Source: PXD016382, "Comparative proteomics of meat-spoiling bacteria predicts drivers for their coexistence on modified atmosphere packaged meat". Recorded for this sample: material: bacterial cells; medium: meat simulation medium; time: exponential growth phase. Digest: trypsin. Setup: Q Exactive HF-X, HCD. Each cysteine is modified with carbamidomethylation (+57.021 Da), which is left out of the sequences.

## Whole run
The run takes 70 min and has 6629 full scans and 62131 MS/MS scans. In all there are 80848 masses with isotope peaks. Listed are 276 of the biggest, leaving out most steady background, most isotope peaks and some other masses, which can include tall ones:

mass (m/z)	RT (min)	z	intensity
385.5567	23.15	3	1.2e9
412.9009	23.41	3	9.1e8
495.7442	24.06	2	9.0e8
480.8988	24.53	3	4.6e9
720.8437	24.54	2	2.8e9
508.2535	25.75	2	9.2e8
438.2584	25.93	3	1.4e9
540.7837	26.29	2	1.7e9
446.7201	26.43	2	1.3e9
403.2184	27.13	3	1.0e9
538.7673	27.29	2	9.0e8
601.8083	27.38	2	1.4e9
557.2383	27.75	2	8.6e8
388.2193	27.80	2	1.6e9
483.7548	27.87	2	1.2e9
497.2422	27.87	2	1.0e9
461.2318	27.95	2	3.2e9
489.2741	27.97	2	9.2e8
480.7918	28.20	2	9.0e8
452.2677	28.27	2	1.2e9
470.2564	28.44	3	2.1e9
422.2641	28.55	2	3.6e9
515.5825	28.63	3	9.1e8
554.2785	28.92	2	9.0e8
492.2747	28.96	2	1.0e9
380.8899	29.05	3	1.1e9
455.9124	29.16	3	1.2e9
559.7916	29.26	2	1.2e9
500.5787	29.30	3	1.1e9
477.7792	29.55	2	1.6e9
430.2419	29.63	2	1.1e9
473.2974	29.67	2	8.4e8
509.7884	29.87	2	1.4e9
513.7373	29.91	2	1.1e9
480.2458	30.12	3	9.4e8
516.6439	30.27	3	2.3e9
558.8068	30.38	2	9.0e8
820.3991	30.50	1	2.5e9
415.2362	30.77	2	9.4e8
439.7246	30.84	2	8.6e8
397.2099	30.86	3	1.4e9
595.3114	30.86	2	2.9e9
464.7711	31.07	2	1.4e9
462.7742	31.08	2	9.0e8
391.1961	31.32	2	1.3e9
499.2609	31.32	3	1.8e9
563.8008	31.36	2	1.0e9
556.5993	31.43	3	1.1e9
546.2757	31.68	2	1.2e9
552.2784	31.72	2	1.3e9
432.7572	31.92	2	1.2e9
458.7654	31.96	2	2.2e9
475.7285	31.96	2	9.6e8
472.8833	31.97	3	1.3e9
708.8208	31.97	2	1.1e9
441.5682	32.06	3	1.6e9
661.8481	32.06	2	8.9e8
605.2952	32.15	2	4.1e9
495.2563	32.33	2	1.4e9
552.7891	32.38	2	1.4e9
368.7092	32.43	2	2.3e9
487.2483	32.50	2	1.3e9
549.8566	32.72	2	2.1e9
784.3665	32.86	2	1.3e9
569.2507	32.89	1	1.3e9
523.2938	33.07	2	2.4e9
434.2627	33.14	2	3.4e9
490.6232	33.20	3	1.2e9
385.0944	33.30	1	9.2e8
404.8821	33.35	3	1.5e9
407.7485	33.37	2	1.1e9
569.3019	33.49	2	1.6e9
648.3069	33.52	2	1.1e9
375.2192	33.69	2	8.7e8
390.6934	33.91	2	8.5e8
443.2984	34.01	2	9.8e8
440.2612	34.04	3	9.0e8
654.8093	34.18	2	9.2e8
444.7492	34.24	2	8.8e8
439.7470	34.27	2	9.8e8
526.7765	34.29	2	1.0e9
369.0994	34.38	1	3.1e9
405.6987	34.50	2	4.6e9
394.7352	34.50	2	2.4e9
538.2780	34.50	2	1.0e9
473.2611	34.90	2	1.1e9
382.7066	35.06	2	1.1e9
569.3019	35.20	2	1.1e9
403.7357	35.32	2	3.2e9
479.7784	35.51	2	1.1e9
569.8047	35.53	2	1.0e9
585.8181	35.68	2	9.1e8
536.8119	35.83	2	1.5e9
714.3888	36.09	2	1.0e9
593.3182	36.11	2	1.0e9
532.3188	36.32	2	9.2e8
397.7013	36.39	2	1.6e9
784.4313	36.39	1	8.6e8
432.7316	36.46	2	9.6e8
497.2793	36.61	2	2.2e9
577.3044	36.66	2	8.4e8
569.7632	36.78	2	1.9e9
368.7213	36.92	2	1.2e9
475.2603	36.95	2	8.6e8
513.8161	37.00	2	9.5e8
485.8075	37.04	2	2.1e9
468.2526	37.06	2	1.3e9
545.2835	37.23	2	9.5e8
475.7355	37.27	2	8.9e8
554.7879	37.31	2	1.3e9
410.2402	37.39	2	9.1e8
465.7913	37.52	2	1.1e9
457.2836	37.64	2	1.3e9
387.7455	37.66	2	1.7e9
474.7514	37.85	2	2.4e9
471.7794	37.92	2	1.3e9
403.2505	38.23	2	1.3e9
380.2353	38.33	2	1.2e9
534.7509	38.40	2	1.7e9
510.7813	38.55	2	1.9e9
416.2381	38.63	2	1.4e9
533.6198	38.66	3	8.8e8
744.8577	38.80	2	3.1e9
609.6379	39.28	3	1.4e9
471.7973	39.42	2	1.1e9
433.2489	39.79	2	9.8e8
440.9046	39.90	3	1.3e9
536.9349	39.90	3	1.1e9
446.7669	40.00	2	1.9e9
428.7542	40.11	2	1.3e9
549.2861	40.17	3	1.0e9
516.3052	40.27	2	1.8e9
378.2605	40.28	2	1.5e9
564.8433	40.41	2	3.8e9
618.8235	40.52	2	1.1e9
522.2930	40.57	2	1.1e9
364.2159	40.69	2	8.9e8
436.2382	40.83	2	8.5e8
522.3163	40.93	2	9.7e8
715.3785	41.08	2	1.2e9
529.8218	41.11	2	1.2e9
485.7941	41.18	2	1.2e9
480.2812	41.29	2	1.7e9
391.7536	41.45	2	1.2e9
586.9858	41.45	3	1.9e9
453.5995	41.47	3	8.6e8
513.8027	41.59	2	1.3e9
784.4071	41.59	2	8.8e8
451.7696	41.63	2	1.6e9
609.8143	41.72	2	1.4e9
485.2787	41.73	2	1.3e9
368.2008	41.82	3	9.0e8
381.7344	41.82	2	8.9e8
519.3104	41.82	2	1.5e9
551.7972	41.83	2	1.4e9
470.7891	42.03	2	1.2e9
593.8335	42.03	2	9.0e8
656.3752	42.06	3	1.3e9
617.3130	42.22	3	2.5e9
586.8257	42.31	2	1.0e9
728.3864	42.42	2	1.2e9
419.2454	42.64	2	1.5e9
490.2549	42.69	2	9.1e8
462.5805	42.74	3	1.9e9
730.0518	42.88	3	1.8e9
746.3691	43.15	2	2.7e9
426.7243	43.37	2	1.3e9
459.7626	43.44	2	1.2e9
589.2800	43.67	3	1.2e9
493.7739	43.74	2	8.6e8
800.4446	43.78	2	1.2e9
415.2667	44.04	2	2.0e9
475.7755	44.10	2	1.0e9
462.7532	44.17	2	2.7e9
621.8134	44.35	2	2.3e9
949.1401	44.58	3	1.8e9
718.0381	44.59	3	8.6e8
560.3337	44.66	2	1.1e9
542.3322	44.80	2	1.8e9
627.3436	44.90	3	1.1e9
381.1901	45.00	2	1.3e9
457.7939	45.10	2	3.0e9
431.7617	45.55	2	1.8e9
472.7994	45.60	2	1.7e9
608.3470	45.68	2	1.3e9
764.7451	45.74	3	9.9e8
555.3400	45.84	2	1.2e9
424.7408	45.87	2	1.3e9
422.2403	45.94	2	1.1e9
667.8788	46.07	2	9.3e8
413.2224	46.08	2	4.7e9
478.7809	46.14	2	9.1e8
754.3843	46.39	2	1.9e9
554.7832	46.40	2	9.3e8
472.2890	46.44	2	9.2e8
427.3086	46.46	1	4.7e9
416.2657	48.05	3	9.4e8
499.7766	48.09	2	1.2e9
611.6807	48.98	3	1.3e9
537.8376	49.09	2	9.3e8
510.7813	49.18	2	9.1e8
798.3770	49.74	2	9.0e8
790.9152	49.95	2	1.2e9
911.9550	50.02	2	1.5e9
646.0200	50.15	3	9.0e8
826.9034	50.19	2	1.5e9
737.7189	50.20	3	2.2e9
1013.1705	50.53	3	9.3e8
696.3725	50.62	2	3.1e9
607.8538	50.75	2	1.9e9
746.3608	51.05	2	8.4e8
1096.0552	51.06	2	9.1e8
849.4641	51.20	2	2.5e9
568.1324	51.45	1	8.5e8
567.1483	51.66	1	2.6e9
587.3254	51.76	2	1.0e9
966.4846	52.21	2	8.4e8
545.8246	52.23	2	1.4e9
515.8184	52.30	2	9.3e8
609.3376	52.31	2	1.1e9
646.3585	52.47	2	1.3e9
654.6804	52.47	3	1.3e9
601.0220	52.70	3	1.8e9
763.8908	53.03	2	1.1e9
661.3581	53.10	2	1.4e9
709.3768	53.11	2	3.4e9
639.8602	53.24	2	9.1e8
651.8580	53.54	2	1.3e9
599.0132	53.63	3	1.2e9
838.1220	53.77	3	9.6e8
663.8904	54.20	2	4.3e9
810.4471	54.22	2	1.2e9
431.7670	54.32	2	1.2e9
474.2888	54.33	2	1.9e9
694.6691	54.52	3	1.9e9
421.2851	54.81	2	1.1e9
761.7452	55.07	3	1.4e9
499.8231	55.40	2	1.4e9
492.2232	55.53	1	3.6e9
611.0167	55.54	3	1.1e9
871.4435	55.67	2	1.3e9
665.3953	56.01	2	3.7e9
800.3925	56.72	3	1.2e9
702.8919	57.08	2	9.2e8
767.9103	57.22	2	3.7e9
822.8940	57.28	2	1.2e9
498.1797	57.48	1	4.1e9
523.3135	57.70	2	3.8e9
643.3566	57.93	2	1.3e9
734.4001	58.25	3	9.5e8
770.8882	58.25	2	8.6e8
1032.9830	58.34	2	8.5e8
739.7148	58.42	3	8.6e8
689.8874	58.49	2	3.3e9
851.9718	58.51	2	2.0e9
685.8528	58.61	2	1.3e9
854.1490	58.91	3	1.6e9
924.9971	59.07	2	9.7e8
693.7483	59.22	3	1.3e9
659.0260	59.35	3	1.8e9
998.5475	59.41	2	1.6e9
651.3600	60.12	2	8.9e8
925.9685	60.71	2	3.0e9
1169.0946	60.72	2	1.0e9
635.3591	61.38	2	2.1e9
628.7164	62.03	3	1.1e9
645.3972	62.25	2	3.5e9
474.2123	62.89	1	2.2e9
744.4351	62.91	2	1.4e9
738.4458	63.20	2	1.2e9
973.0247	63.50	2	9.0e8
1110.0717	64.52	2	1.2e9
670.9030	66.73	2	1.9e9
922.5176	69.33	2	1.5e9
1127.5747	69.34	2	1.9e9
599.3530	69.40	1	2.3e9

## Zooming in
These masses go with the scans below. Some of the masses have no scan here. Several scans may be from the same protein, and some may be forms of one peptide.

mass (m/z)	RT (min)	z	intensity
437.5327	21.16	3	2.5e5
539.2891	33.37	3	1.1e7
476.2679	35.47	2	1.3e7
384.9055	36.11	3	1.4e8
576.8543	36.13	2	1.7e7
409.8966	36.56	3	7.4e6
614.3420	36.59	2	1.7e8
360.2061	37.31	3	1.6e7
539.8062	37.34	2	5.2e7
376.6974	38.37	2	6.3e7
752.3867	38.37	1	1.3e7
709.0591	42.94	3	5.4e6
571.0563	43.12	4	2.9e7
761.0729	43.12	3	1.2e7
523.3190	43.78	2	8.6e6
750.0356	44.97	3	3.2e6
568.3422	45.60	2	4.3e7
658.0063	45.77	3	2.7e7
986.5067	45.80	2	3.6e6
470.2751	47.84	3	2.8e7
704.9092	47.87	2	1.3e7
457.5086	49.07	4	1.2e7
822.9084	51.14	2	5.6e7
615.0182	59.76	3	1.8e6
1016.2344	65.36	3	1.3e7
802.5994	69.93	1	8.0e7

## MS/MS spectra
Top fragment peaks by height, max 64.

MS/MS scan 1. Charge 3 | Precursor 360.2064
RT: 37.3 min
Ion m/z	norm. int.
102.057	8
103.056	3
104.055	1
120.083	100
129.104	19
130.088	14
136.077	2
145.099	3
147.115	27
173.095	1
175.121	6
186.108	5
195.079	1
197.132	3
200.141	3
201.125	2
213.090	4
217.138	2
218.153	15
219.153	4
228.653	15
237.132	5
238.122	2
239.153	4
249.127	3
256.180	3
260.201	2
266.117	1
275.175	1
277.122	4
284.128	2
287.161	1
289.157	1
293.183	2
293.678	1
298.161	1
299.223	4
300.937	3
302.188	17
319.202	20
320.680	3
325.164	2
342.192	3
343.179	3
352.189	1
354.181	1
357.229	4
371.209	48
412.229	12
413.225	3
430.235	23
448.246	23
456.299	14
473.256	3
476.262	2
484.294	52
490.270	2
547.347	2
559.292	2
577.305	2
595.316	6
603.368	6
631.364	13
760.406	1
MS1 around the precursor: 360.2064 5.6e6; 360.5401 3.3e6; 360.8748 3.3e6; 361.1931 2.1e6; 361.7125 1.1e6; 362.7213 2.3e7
Candidate: VRDLFETAK [99%]
Protein: ATP-dependent zinc metalloprotease FtsH (ftsH, A0AAW9K6C1)
Fragment annotation: 102.057 (E immonium); 120.083 (F immonium); 129.104 (y1-H2O+); 130.088 (y1-NH3+); 145.099 (internal TA-CO); 147.115 (y1+); 173.095 (internal TA); 186.108 (b3++); 200.141 (y2-H2O+); 201.125 (y2-NH3+); 218.153 (y2+); 239.153 (b2-NH3+); 249.127 (internal FE-CO); 256.180 (b2+); 277.122 (internal FE); 289.157 (y5-H2O++); 298.161 (y5++); 319.202 (y3+); 354.181 (b3-NH3+); 371.209 (b3+); 430.235 (y4-H2O+); 448.246 (y4+); 456.299 (a4+); 484.294 (b4+); 490.270 (y8++); 577.305 (y5-H2O+); 595.316 (y5+); 603.368 (a5+); 631.364 (b5+); 760.406 (b6+)

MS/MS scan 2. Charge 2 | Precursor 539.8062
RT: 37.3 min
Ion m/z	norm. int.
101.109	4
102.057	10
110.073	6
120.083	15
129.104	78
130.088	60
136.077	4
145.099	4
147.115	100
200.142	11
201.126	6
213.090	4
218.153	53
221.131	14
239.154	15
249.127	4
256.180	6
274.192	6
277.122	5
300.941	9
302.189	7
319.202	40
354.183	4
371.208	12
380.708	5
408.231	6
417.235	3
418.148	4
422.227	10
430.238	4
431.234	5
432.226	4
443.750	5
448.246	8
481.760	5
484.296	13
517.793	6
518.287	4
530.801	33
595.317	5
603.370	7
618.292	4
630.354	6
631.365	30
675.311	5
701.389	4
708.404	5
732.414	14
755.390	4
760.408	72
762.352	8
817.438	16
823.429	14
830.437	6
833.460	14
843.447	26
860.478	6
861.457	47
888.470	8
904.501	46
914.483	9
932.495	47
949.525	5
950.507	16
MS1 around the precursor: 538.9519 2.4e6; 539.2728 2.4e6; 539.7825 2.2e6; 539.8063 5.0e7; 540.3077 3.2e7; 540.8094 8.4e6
Same neutral mass as scan 1, at another charge and at about the same time. Recurring here: that scan's b4+, b5+, b6+, y1+, y2+, y3+, y4+ and y5+.
Candidate: VRDLFETAK [99%]
Protein: ATP-dependent zinc metalloprotease FtsH (ftsH, A0AAW9K6C1)
Fragment annotation: 101.109 (K immonium); 102.057 (E immonium); 120.083 (F immonium); 129.104 (y1-H2O+); 130.088 (y1-NH3+); 147.115 (y1+); 200.142 (y2-H2O+); 201.126 (y2-NH3+); 218.153 (y2+); 239.154 (b2-NH3+); 249.127 (internal FE-CO); 256.180 (b2+); 277.122 (internal FE); 319.202 (y3+); 354.183 (b3-NH3+); 371.208 (b3+); 380.708 (b6++); 422.227 (b7-H2O++); 430.238 (y4-H2O+); 431.234 (b7++); 448.246 (y4+); 481.760 (y8-NH3++); 484.296 (b4+); 530.801 (precursor-H2O++); 595.317 (y5+); 603.370 (a5+); 631.365 (b5+); 708.404 (y6+); 732.414 (a6+); 760.408 (b6+); 823.429 (y7+); 833.460 (a7+); 843.447 (b7-H2O+); 861.457 (b7+); 904.501 (a8+); 914.483 (b8-H2O+); 932.495 (b8+)

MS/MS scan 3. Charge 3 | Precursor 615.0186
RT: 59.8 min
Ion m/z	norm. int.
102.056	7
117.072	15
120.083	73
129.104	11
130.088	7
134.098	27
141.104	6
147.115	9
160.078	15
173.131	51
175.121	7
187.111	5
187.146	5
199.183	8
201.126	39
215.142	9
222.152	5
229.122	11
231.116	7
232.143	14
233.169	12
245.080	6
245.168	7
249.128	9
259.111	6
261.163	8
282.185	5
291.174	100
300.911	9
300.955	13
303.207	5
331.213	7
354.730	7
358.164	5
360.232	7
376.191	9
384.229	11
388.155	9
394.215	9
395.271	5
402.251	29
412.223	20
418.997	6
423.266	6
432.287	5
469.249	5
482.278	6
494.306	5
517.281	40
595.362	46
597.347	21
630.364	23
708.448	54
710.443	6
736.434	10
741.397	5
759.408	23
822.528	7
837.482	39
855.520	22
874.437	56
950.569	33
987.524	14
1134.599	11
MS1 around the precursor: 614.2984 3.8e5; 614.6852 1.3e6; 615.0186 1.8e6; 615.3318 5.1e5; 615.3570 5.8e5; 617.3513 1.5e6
Candidate: KNAPAIIFIDEIDAVGR picked at isotope +1 [99%]
Protein: ATP-dependent zinc metalloprotease FtsH (ftsH, A0AAW9K6C1)
Fragment annotation: 102.056 (E immonium); 120.083 (F immonium); 175.121 (y1+); 201.126 (internal ID-CO); 229.122 (internal ID); 232.143 (y2+); 233.169 (internal IF-CO); 245.080 (internal DE); 261.163 (internal IF); 282.185 (internal PAI); 331.213 (y3+); 354.730 (b7++); 358.164 (internal IDE); 376.191 (internal FID); 394.215 (b4-NH3+); 395.271 (internal PAII); 402.251 (y4+); 482.278 (b5+); 517.281 (y5+); 595.362 (b6+); 630.364 (y6+); 708.448 (b7+); 741.397 (y7-H2O+); 759.408 (y7+); 855.520 (b8+); 874.437 (y8+); 987.524 (y9+); 1134.599 (y10+)

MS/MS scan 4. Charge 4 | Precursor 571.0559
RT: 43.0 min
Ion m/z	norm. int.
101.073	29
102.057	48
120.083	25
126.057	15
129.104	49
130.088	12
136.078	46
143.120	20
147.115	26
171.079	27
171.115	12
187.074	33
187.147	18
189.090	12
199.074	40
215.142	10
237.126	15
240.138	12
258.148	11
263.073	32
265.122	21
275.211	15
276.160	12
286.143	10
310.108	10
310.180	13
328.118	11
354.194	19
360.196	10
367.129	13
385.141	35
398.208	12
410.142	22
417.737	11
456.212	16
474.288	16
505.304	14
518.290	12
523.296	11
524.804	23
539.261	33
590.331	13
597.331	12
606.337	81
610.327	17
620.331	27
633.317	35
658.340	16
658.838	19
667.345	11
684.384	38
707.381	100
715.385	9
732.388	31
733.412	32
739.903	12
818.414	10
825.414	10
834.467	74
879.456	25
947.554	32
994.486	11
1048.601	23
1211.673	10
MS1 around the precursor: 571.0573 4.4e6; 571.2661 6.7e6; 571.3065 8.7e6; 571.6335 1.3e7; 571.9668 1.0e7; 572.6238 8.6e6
Candidate: QLKEDEVKEFSIQPSGGVYK [90%]
Protein: ATP-dependent zinc metalloprotease FtsH (ftsH, A0AAW9K6C1)
Fragment annotation: 101.073 (a1+); 102.057 (E immonium); 120.083 (F immonium); 129.104 (y1-H2O+); 130.088 (y1-NH3+); 136.078 (Y immonium); 147.115 (y1+); 310.180 (y2+); 354.194 (y7++); 398.208 (internal PSGGV); 523.296 (y5+); 610.327 (y6+); 658.340 (b11-H2O++); 658.838 (b11-H2O++ isotope); 667.345 (b11++); 707.381 (y7+); 818.414 (y8-NH3+); 825.414 (b7-NH3+)

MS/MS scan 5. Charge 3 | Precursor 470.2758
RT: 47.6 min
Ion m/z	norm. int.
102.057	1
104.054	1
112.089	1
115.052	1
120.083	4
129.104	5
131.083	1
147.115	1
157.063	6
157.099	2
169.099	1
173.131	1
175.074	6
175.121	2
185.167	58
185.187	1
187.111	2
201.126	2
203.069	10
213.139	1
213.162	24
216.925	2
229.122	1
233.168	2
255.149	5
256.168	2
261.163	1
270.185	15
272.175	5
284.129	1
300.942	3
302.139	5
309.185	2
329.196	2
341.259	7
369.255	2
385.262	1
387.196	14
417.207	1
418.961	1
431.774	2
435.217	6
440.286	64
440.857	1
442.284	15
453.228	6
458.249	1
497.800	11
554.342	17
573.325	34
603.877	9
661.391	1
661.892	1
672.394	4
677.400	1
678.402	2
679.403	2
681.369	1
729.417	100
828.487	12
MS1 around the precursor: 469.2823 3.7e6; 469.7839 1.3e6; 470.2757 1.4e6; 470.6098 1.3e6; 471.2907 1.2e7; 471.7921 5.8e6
Candidate: SDVLDPALLRPGR [98%]
Protein: ATP-dependent zinc metalloprotease FtsH (ftsH, A0AAW9K6C1)
Fragment annotation: 112.089 (R-NH3 immonium); 175.074 (a2+); 175.121 (y1+); 203.069 (b2+); 284.129 (b3-H2O+); 302.139 (b3+); 329.196 (y3+); 431.774 (y8-NH3++); 440.286 (y8++); 497.800 (y9++); 554.342 (y10++); 603.877 (y11++); 661.391 (y12++); 661.892 (y12++ isotope)

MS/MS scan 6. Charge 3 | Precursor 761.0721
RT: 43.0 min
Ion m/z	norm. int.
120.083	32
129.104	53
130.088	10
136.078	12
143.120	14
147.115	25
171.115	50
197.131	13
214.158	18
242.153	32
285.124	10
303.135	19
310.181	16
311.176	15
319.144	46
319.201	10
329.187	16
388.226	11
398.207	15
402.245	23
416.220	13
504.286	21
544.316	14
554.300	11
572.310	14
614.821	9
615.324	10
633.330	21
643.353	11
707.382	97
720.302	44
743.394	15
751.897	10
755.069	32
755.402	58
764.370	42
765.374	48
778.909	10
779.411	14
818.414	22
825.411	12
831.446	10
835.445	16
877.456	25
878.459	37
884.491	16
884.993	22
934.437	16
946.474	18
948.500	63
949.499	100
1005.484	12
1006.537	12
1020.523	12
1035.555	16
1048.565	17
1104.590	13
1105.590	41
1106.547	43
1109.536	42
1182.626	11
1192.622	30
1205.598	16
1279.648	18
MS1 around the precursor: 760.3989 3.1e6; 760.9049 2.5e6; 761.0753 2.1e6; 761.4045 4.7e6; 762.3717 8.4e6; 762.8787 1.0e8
Same neutral mass as scan 4, in a different charge state and at about the same time. Recurring here: scan 4's y1+, y2+ and y7+.
Candidate: QLKEDEVKEFSIQPSGGVYK [90%]
Protein: ATP-dependent zinc metalloprotease FtsH (ftsH, A0AAW9K6C1)
Fragment annotation: 120.083 (F immonium); 129.104 (y1-H2O+); 130.088 (y1-NH3+); 136.078 (Y immonium); 147.115 (y1+); 214.158 (a2+); 242.153 (b2+); 310.181 (y2+); 398.207 (internal PSGGV); 614.821 (b10-H2O++); 615.324 (b10-NH3++); 707.382 (y7+); 755.069 (precursor-H2O+++); 755.402 (precursor-NH3+++); 778.909 (b13-H2O++); 779.411 (b13-NH3++); 818.414 (y8-NH3+); 825.411 (b7-NH3+); 835.445 (y8+); 1020.523 (y18++); 1035.555 (y10+); 1182.626 (y11+)
Probably co-isolated: LGASSGVAIMEGQTAK, 2+, precursor 760.40. Ions: 171.115 (b2+); 319.201 (y3+); 329.187 (b4+); 416.220 (b5+); 504.286 (y5+); 572.310 (b7+); 633.330 (y6+); 643.353 (b8+); 764.370 (y7+); 877.456 (y8+); 1104.590 (y11+)

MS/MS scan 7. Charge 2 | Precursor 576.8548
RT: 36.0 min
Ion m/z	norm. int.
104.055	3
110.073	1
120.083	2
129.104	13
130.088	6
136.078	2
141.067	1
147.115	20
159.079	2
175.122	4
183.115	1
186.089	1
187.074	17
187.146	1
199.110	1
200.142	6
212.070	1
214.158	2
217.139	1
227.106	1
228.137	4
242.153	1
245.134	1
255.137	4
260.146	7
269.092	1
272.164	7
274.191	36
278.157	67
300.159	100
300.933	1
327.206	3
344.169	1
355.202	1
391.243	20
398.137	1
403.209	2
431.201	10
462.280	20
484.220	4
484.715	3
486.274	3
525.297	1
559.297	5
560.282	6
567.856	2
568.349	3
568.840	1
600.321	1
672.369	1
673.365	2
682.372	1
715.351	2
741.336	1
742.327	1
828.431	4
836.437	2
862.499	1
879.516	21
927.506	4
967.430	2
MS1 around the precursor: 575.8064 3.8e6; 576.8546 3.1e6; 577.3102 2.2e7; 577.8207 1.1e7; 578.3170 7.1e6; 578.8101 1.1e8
Candidate: QILVGRPDVR [90%]
Protein: ATP-dependent zinc metalloprotease FtsH (ftsH, A0AAW9K6C1)
Fragment annotation: 175.122 (y1+); 214.158 (a2+); 242.153 (b2+); 274.191 (y2+); 486.274 (y4+); 682.372 (y6-NH3+); 879.516 (b8+)
Probably co-isolated: NLVIDNPQNK, 2+, precursor 577.82. Ions: 147.115 (y1+); 228.137 (b2+); 327.206 (b3+); 600.321 (y5+); 715.351 (y6+); 828.431 (y7+); 927.506 (y8+)

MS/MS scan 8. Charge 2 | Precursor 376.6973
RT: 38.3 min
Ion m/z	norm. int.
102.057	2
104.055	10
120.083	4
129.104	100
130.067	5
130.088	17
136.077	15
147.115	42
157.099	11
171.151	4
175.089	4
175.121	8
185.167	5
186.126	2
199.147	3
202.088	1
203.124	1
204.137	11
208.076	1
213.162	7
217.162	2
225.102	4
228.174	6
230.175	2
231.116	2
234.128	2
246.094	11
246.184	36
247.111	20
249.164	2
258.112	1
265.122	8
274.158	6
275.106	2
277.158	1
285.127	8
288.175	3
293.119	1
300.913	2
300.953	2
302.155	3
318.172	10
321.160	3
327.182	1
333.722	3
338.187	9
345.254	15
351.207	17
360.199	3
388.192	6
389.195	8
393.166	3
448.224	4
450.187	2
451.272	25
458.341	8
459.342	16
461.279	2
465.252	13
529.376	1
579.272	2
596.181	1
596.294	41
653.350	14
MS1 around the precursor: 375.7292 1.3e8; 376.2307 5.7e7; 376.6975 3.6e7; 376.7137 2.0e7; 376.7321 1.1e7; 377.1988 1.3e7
Candidate: GVMNFGK [85%]; else something else [15%]
Protein: ATP-dependent zinc metalloprotease FtsH (ftsH, A0AAW9K6C1)
Fragment annotation: 104.055 (M immonium); 120.083 (F immonium); 129.104 (a2+); 130.088 (y1-NH3+); 147.115 (y1+); 157.099 (b2+); 186.126 (y2-H2O+); 204.137 (y2+); 246.094 (internal MN); 351.207 (y3+); 393.166 (internal MNF); 448.224 (y4-NH3+); 450.187 (internal MNFG); 465.252 (y4+); 579.272 (y5-NH3+); 596.294 (y5+)

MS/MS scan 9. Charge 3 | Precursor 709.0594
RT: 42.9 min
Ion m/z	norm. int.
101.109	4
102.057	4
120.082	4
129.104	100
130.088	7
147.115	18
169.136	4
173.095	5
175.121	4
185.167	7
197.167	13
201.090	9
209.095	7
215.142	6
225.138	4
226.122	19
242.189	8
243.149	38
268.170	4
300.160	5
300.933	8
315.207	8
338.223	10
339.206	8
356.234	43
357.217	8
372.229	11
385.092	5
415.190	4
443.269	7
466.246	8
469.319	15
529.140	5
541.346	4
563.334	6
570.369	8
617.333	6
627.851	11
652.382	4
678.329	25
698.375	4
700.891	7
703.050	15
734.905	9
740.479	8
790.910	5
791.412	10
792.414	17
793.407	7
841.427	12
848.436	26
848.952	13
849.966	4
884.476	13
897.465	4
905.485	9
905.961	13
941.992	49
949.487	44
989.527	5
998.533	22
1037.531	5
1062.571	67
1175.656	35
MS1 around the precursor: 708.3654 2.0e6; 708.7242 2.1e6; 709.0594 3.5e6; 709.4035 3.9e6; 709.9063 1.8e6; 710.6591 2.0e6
Candidate: KIDALDVDEAQDRVIAGPAK picked at isotope +1 [99%]
Protein: ATP-dependent zinc metalloprotease FtsH (ftsH, A0AAW9K6C1)
Fragment annotation: 101.109 (a1+); 102.057 (E immonium); 129.104 (y1-H2O+); 130.088 (y1-NH3+); 147.115 (y1+); 226.122 (internal AGP); 242.189 (b2+); 300.160 (internal IDA); 315.207 (y3+); 339.206 (b3-H2O+); 357.217 (b3+); 372.229 (y4+); 415.190 (internal DALD); 443.269 (y5+); 541.346 (b5+); 563.334 (y11++); 627.851 (y12++); 703.050 (precursor-NH3+++); 734.905 (y14++); 792.414 (y15++); 848.952 (y16++); 884.476 (y17++); 905.485 (b17++); 941.992 (y18++); 989.527 (b19++); 998.533 (y19++)

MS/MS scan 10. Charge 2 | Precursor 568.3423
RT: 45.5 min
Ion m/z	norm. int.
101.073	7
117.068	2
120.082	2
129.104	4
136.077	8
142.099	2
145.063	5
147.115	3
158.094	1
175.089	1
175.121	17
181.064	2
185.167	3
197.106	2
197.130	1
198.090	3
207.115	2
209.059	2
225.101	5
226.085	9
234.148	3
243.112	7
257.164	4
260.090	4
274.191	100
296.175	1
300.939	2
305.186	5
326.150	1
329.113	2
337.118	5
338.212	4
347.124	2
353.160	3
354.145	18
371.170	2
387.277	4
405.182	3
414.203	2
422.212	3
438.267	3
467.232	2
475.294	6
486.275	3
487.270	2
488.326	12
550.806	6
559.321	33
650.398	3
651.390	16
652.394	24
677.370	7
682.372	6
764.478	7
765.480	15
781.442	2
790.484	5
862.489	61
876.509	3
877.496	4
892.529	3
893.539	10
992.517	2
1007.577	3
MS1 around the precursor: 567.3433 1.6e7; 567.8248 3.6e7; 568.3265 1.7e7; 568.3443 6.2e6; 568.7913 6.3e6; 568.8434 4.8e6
Relative to scan 7, the neutral mass is about 17.02 Da lighter. The peaks in common include scan 7's y1+, y2+ and y4+. Shifted by that mass: scan 7's b8+ to 862.489.
Candidate: (pyro)-QILVGRPDVR [90%]
Protein: ATP-dependent zinc metalloprotease FtsH (ftsH, A0AAW9K6C1)
Fragment annotation: 101.073 (Q immonium); 158.094 (y1-NH3+); 175.121 (y1+); 197.130 (a2+); 207.115 (b2-H2O+); 257.164 (y2-NH3+); 274.191 (y2+); 338.212 (b3+); 486.275 (y4+); 682.372 (y6-NH3+); 781.442 (y7-NH3+); 862.489 (b8+); 893.539 (y8-H2O+)
Probably co-isolated: QNQLYTLVR, 2+, precursor 567.83. Ions: 243.112 (b2+); 371.170 (b3+); 387.277 (y3+); 488.326 (y4+); 651.390 (y5+); 764.478 (y6+)

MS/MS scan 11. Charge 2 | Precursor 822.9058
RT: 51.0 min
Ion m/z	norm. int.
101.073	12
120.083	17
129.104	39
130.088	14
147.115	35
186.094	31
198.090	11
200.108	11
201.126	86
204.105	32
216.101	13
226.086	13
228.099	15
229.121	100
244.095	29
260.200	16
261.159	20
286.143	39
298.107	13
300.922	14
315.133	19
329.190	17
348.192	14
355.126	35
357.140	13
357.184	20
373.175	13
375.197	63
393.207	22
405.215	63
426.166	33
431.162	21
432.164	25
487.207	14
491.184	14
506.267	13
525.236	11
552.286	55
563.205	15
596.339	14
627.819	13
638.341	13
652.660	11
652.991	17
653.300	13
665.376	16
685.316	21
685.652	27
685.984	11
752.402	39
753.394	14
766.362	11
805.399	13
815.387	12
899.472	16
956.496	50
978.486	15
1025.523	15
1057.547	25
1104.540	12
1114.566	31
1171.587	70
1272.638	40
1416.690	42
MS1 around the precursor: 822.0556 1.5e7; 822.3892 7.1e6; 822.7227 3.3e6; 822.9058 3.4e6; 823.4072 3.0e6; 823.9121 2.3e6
Candidate: VEGSTGGTGFSLFGSNK [99%]
Protein: ATP-dependent zinc metalloprotease FtsH (ftsH, A0AAW9K6C1)
Fragment annotation: 120.083 (F immonium); 129.104 (y1-H2O+); 130.088 (y1-NH3+); 147.115 (y1+); 198.090 (internal TGG-H2O); 201.126 (a2+); 216.101 (internal TGG); 229.121 (b2+); 261.159 (y2+); 286.143 (b3+); 348.192 (y3+); 373.175 (b4+); 405.215 (y4+); 552.286 (y5+); 627.819 (y13-H2O++); 665.376 (y6+); 752.402 (y7+); 899.472 (y8+); 956.496 (y9+); 1057.547 (y10+); 1114.566 (y11+); 1171.587 (y12+); 1272.638 (y13+); 1416.690 (y15+)

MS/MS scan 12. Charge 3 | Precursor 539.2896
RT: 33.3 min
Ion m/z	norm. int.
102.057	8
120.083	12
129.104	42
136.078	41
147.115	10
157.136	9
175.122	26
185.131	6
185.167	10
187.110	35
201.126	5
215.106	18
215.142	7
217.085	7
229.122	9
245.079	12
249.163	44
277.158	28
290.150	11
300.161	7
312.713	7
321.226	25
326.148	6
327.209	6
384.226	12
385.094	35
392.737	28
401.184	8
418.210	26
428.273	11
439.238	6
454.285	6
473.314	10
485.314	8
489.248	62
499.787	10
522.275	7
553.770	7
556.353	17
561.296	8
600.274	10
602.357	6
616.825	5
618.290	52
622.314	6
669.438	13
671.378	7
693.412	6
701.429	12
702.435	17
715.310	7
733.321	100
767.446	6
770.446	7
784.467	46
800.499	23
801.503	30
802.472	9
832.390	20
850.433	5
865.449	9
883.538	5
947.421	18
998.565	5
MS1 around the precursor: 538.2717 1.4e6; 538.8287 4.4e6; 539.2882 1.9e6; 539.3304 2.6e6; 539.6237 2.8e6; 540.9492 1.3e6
Candidate: KKIDALDVDEAQDR [99%]
Protein: ATP-dependent zinc metalloprotease FtsH (ftsH, A0AAW9K6C1)
Fragment annotation: 102.057 (E immonium); 129.104 (b2++); 157.136 (internal AL-CO); 175.122 (y1+); 185.131 (internal AL); 187.110 (internal DV-CO); 201.126 (internal ID-CO); 215.106 (internal DV); 217.085 (internal DE-CO); 229.122 (internal ID); 245.079 (internal DE); 290.150 (y2+); 300.161 (internal IDA); 384.226 (b7-NH3++); 392.737 (b7++); 401.184 (y3-NH3+); 418.210 (y3+); 485.314 (b4+); 489.248 (y4+); 499.787 (b9++); 556.353 (b5+); 618.290 (y5+); 669.438 (b6+); 715.310 (y6-H2O+); 733.321 (y6+); 767.446 (b7-NH3+); 784.467 (b7+); 832.390 (y7+); 883.538 (b8+); 947.421 (y8+); 998.565 (b9+)

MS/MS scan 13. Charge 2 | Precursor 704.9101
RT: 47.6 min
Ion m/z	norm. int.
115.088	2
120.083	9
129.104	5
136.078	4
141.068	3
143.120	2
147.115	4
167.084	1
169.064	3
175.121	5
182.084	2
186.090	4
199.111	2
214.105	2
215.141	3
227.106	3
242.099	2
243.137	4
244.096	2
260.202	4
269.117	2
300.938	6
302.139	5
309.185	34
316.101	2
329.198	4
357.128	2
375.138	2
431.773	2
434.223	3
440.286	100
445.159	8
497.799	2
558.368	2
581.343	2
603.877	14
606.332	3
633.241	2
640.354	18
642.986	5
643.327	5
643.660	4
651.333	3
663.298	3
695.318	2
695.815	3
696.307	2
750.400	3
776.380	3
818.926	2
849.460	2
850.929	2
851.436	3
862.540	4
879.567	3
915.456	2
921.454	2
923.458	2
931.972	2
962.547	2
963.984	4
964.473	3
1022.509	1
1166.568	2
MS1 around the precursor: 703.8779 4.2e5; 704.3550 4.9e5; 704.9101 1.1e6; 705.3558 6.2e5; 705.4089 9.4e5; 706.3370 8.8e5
The same neutral mass as scan 5, at another charge and at about the same time. Recurring here: scan 5's b3+, y1+, y3+, y8++, y9++ and y11++.
Candidate: SDVLDPALLRPGR [95%]
Protein: ATP-dependent zinc metalloprotease FtsH (ftsH, A0AAW9K6C1)
Fragment annotation: 175.121 (y1+); 302.139 (b3+); 329.198 (y3+); 431.773 (y8-NH3++); 440.286 (y8++); 497.799 (y9++); 603.877 (y11++); 862.540 (y8-NH3+); 879.567 (y8+)

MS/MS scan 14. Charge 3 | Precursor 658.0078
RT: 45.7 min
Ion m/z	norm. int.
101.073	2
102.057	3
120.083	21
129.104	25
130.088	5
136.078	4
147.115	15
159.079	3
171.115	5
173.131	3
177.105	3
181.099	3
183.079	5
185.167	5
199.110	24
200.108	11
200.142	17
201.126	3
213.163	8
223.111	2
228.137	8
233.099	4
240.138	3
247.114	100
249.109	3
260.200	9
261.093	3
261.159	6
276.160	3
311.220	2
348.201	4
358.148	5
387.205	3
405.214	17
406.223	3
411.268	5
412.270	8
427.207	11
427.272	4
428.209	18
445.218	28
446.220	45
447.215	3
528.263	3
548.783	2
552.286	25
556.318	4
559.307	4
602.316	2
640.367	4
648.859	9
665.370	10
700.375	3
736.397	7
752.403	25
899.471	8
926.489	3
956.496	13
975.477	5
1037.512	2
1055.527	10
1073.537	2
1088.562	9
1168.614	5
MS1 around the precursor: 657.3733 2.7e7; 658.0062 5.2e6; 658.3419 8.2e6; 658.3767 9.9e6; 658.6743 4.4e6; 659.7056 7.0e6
Against scan 11, this peptide measures about 327.20 Da heavier. Shared peaks include scan 11's y1+, y2+, y4+, y5+, y6+, y7+, y8+ and y9+. Shifted by that mass: scan 11's b2+ to 556.318 (b5+ here), b4+ to 700.375 (b7+ here).
Candidate: AQKVEGSTGGTGFSLFGSNK [99%]
Protein: ATP-dependent zinc metalloprotease FtsH (ftsH, A0AAW9K6C1)
Fragment annotation: 101.073 (Q immonium); 102.057 (E immonium); 120.083 (F immonium); 129.104 (y1-H2O+); 130.088 (y1-NH3+); 147.115 (y1+); 183.079 (b2-NH3+); 200.108 (b2+); 261.159 (y2+); 387.205 (y4-H2O+); 405.214 (y4+); 427.272 (b4+); 528.263 (b12-H2O++); 548.783 (y11-H2O++); 552.286 (y5+); 556.318 (b5+); 665.370 (y6+); 700.375 (b7+); 752.403 (y7+); 899.471 (y8+); 956.496 (y9+); 1055.527 (b12-H2O+); 1073.537 (b12+)

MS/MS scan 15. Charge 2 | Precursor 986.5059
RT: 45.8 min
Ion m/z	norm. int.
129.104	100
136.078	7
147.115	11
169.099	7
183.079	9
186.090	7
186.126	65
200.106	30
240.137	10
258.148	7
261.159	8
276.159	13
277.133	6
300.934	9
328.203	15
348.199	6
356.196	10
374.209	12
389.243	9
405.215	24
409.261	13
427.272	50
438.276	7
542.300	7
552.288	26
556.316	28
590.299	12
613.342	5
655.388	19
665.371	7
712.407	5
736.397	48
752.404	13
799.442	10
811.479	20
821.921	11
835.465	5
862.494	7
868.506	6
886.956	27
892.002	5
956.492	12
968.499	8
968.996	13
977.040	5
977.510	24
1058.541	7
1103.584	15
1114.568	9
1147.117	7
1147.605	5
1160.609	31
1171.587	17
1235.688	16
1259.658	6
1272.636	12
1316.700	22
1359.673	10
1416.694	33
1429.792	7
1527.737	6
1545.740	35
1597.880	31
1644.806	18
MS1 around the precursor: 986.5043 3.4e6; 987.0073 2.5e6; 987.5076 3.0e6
Same neutral mass as scan 14, at another charge and at about the same time. Shared peaks include that scan's b5+, y1+, y2+, y4+, y5+, y6+, y7+ and y9+.
Candidate: AQKVEGSTGGTGFSLFGSNK [99%]
Protein: ATP-dependent zinc metalloprotease FtsH (ftsH, A0AAW9K6C1)
Fragment annotation: 129.104 (y1-H2O+); 147.115 (y1+); 183.079 (b2-NH3+); 200.106 (b2+); 261.159 (y2+); 328.203 (b3+); 348.199 (internal FSL); 405.215 (y4+); 409.261 (b4-H2O+); 427.272 (b4+); 552.288 (y5+); 556.316 (b5+); 613.342 (b6+); 665.371 (y6+); 752.404 (y7+); 886.956 (y18++); 956.492 (y9+); 1114.568 (y11+); 1171.587 (y12+); 1272.636 (y13+); 1359.673 (y14+); 1416.694 (y15+); 1527.737 (y16-H2O+); 1545.740 (y16+); 1644.806 (y17+)

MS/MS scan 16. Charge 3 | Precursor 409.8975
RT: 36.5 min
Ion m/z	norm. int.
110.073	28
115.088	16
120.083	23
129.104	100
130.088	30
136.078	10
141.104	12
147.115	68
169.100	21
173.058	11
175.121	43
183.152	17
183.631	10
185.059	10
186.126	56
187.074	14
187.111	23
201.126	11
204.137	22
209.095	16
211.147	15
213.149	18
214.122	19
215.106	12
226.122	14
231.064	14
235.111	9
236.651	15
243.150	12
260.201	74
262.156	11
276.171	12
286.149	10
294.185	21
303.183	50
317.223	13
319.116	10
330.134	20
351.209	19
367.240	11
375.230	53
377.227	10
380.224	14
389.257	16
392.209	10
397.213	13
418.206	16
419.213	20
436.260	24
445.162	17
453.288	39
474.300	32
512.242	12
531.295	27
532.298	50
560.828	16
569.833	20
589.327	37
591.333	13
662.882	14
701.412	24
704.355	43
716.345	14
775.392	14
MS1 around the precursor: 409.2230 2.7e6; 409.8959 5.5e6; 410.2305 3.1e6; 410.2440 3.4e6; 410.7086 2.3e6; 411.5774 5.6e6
Candidate: NKPLADDVDLK [99%]
Protein: ATP-dependent zinc metalloprotease FtsH (ftsH, A0AAW9K6C1)
Fragment annotation: 129.104 (y1-H2O+); 130.088 (y1-NH3+); 147.115 (y1+); 226.122 (b2-NH3+); 243.150 (b2+); 260.201 (y2+); 330.134 (internal DDV); 375.230 (y3+); 397.213 (internal PLAD); 436.260 (b4-NH3+); 445.162 (internal DDVD); 453.288 (b4+); 474.300 (y4+); 512.242 (internal PLADD); 589.327 (y5+); 704.355 (y6+); 775.392 (y7+)

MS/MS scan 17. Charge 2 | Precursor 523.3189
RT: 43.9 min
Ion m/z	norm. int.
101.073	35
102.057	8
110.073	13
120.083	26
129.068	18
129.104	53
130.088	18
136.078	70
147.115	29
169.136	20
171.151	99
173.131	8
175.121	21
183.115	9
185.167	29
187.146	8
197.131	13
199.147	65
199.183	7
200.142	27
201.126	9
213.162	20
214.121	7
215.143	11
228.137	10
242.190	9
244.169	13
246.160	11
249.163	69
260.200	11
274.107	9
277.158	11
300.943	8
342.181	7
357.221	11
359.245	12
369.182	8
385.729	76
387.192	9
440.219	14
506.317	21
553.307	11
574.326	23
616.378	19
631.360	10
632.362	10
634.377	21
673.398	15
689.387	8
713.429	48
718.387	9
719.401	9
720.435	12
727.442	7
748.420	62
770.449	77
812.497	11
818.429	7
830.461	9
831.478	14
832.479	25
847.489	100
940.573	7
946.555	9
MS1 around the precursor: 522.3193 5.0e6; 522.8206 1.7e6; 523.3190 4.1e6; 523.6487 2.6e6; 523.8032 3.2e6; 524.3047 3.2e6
Candidate: VVVNQFIAR [99%]
Protein: Glycosyl hydrolase family 28-related protein (RAK27_01570, A0AAW9JP36)
Fragment annotation: 101.073 (Q immonium); 120.083 (F immonium); 171.151 (a2+); 175.121 (y1+); 199.147 (b2+); 246.160 (y2+); 342.181 (internal VNQ); 359.245 (y3+); 506.317 (y4+); 634.377 (y5+); 748.420 (y6+); 830.461 (y7-NH3+); 847.489 (y7+); 946.555 (y8+)

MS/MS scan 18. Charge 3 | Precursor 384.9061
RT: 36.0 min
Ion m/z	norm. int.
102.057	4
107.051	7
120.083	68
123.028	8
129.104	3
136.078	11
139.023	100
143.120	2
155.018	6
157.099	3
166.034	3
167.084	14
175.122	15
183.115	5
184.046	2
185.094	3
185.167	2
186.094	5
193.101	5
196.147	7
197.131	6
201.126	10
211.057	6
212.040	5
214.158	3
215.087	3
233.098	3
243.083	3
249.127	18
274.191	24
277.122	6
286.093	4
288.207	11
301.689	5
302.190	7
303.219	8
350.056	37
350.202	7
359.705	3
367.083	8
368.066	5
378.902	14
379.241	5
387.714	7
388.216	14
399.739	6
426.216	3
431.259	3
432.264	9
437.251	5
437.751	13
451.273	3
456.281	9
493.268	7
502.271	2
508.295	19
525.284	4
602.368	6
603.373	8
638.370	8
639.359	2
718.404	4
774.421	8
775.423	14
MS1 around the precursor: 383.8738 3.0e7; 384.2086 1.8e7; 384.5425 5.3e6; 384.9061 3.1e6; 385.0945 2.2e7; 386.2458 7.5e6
Candidate: QILVGRPDVR [90%]
Protein: ATP-dependent zinc metalloprotease FtsH (ftsH, A0AAW9K6C1)
Fragment annotation: 175.122 (y1+); 214.158 (a2+); 274.191 (y2+); 350.202 (y6++); 378.902 (precursor-H2O+++); 399.739 (y7++); 431.259 (b8-H2O++); 456.281 (y8++)

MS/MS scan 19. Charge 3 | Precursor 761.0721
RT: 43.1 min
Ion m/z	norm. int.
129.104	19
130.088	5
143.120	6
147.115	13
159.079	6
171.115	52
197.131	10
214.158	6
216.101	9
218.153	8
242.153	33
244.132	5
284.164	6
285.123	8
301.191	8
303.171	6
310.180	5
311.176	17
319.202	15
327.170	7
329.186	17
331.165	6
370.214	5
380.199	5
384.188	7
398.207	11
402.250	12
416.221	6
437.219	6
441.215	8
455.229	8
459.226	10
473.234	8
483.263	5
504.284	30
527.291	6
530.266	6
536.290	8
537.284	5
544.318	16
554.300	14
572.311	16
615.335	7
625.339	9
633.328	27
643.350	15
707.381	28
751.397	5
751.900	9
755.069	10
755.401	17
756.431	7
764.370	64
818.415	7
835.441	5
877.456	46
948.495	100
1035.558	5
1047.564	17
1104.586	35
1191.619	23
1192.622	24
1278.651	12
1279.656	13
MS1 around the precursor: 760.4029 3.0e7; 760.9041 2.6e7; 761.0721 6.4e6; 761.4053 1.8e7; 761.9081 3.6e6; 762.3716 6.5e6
Same precursor as scan 6 and at about the same time. Recurring here: scan 6's b2+, y1+, y2+, y7+, y8+ and y10+.
Candidate: QLKEDEVKEFSIQPSGGVYK [90%]
Protein: ATP-dependent zinc metalloprotease FtsH (ftsH, A0AAW9K6C1)
Fragment annotation: 129.104 (y1-H2O+); 130.088 (y1-NH3+); 147.115 (y1+); 214.158 (a2+); 242.153 (b2+); 310.180 (y2+); 707.381 (y7+); 755.069 (precursor-H2O+++); 755.401 (precursor-NH3+++); 818.415 (y8-NH3+); 835.441 (y8+); 1035.558 (y10+)
Probably co-isolated: LGASSGVAIMEGQTAK, 2+, precursor 760.40. Ions: 171.115 (b2+); 218.153 (y2+); 319.202 (y3+); 329.186 (b4+); 416.221 (b5+); 504.284 (y5+); 572.311 (b7+); 633.328 (y6+); 643.350 (b8+); 756.431 (b9+); 764.370 (y7+); 877.456 (y8+); 948.495 (y9+); 1047.564 (y10+); 1104.586 (y11+); 1191.619 (y12+); 1278.651 (y13+)

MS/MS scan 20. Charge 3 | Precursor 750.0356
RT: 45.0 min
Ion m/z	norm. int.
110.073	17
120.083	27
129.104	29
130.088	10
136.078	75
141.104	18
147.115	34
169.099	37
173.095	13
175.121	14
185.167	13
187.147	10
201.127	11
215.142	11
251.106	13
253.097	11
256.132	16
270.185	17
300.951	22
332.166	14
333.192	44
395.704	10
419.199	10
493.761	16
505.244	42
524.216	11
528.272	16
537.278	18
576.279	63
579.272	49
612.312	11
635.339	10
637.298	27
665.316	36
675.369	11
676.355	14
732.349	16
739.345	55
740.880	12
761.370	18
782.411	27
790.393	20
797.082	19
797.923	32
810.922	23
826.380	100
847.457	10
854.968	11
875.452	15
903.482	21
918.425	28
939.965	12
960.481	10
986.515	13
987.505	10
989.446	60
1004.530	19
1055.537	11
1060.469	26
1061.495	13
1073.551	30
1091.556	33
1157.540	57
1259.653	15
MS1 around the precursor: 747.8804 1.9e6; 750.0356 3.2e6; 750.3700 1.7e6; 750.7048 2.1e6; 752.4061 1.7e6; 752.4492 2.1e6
Candidate: NPGLHGVDITSPAYSYAGDGTR [99%]
Protein: Glycosyl hydrolase family 28-related protein (RAK27_01570, A0AAW9JP36)
Fragment annotation: 110.073 (H immonium); 136.078 (Y immonium); 141.104 (internal PA-CO); 169.099 (internal PA); 175.121 (y1+); 187.147 (internal IT-CO); 215.142 (internal IT); 251.106 (internal YS); 256.132 (internal SPA); 332.166 (internal PAY); 333.192 (y3+); 395.704 (b8++); 419.199 (internal SPAY); 493.761 (b10-H2O++); 505.244 (y5+); 537.278 (b11-H2O++); 576.279 (y6+); 579.272 (y11++); 675.369 (b7+); 739.345 (y7+); 790.393 (b8+); 826.380 (y8+); 903.482 (b9+); 986.515 (b10-H2O+); 987.505 (b10-NH3+); 989.446 (y9+); 1004.530 (b10+); 1073.551 (b11-H2O+); 1091.556 (b11+); 1157.540 (y11+); 1259.653 (b13+)

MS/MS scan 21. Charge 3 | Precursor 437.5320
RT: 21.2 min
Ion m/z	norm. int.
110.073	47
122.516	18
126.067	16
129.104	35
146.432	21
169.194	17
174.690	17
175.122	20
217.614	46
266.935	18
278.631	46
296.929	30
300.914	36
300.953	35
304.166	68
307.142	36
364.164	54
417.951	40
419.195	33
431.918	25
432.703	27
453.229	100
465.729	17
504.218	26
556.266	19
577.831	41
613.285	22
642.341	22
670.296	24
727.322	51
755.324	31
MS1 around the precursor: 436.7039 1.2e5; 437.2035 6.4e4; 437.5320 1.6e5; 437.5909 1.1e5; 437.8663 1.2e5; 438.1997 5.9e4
Candidate: (pyro)-QRGAGMGGGHDER [99%]
Protein: ATP-dependent zinc metalloprotease FtsH (ftsH, A0AAW9K6C1)
Fragment annotation: 110.073 (H immonium); 175.122 (y1+); 278.631 (y4++); 304.166 (y2+); 307.142 (y5++); 364.164 (y7++); 419.195 (y3+); 453.229 (b5+); 504.218 (b11++); 613.285 (y5+); 670.296 (y6+); 727.322 (y7+); 755.324 (b9+)

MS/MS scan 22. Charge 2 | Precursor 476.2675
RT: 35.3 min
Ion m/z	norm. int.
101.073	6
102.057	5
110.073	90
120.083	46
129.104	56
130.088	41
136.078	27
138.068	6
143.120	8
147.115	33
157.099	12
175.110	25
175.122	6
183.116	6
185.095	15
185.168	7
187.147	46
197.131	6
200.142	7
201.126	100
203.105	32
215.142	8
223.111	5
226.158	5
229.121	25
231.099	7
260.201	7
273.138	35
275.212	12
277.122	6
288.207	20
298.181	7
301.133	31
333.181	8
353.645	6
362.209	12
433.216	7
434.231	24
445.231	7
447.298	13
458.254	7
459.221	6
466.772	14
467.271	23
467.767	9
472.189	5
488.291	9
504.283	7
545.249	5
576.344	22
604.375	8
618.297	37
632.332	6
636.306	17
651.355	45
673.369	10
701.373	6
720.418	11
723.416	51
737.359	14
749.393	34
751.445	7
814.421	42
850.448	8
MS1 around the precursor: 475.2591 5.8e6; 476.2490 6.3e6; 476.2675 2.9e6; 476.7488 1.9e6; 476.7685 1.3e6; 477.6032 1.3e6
Candidate: DLFETAKK [98%]
Protein: ATP-dependent zinc metalloprotease FtsH (ftsH, A0AAW9K6C1)
Fragment annotation: 102.057 (E immonium); 120.083 (F immonium); 129.104 (y1-H2O+); 130.088 (y1-NH3+); 147.115 (y1+); 201.126 (a2+); 229.121 (b2+); 275.212 (y2+); 362.209 (y6++); 447.298 (y4+); 576.344 (y5+); 723.416 (y6+)

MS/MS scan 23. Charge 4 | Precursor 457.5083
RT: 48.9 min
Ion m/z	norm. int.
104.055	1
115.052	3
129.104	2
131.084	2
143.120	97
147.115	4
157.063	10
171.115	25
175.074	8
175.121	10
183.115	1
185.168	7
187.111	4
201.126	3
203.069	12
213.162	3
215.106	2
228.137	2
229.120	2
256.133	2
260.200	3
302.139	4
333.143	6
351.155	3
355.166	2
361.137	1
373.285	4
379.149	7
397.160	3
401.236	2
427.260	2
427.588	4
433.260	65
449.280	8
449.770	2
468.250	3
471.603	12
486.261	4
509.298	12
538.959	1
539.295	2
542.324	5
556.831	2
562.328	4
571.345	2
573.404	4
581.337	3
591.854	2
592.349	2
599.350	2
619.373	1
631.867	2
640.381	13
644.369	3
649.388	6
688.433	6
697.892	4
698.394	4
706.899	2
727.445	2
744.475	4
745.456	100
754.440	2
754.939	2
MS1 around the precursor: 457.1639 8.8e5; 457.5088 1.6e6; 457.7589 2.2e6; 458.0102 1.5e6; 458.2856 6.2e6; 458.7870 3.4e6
Candidate: SDVLDPALLRPGRFDR [40%]; else something else [60%]
Protein: ATP-dependent zinc metalloprotease FtsH (ftsH, A0AAW9K6C1), if the peptide is right
Fragment annotation: 175.074 (a2+); 175.121 (y1+); 203.069 (b2+); 302.139 (b3+); 433.260 (y11+++); 471.603 (y12+++); 509.298 (y13+++); 542.324 (y14+++); 556.831 (y9-NH3++); 591.854 (y10-H2O++); 592.349 (y10-NH3++); 640.381 (y11-H2O++); 649.388 (y11++); 697.892 (y12-H2O++); 698.394 (y12-NH3++); 706.899 (y12++); 754.440 (y13-H2O++); 754.939 (y13-H2O++ isotope)

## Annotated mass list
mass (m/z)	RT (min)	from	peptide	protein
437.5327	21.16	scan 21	(pyro)-QRGAGMGGGHDER	ftsH
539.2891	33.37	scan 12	KKIDALDVDEAQDR	ftsH
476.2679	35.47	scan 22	DLFETAKK	ftsH
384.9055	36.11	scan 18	QILVGRPDVR	ftsH
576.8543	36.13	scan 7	QILVGRPDVR	ftsH
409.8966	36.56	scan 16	NKPLADDVDLK	ftsH
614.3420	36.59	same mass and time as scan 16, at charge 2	NKPLADDVDLK	ftsH
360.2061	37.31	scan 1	VRDLFETAK	ftsH
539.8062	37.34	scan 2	VRDLFETAK	ftsH
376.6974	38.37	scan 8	GVMNFGK	ftsH
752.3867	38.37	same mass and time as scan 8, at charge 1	GVMNFGK	ftsH
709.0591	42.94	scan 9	KIDALDVDEAQDRVIAGPAK picked at isotope +1	ftsH
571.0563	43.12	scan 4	QLKEDEVKEFSIQPSGGVYK	ftsH
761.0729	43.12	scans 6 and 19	QLKEDEVKEFSIQPSGGVYK	ftsH
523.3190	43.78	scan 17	VVVNQFIAR	Glycosyl hydrolase family 28-related protein (A0AAW9JP36)
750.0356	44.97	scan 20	NPGLHGVDITSPAYSYAGDGTR	Glycosyl hydrolase family 28-related protein (A0AAW9JP36)
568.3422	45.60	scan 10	(pyro)-QILVGRPDVR	ftsH
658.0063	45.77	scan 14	AQKVEGSTGGTGFSLFGSNK	ftsH
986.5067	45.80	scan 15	AQKVEGSTGGTGFSLFGSNK	ftsH
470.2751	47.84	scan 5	SDVLDPALLRPGR	ftsH
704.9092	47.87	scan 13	SDVLDPALLRPGR	ftsH
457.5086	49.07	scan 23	SDVLDPALLRPGRFDR (only a guess)	ftsH, if the peptide is right
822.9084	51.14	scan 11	VEGSTGGTGFSLFGSNK	ftsH
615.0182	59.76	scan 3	KNAPAIIFIDEIDAVGR picked at isotope +1	ftsH
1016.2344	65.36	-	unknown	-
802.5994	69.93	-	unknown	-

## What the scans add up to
- Scans 1, 2, 3, 4, 5, 6, 7, 8, 9, 10, 11, 12, 13, 14, 15, 16, 18, 19, 21 and 22: 13 peptides of ATP-dependent zinc metalloprotease FtsH (ftsH, A0AAW9K6C1). These scans cover residues 47-66, 74-93, 170-176, 273-311, 340-352, 356-365, 377-387 and 418-438 of its 711 residues. Scan 23 may belong here too.
- Scans 17 and 20: 2 peptides of Glycosyl hydrolase family 28-related protein (RAK27_01570, A0AAW9JP36). These scans cover residues 232-253 and 413-421 of its 471 residues.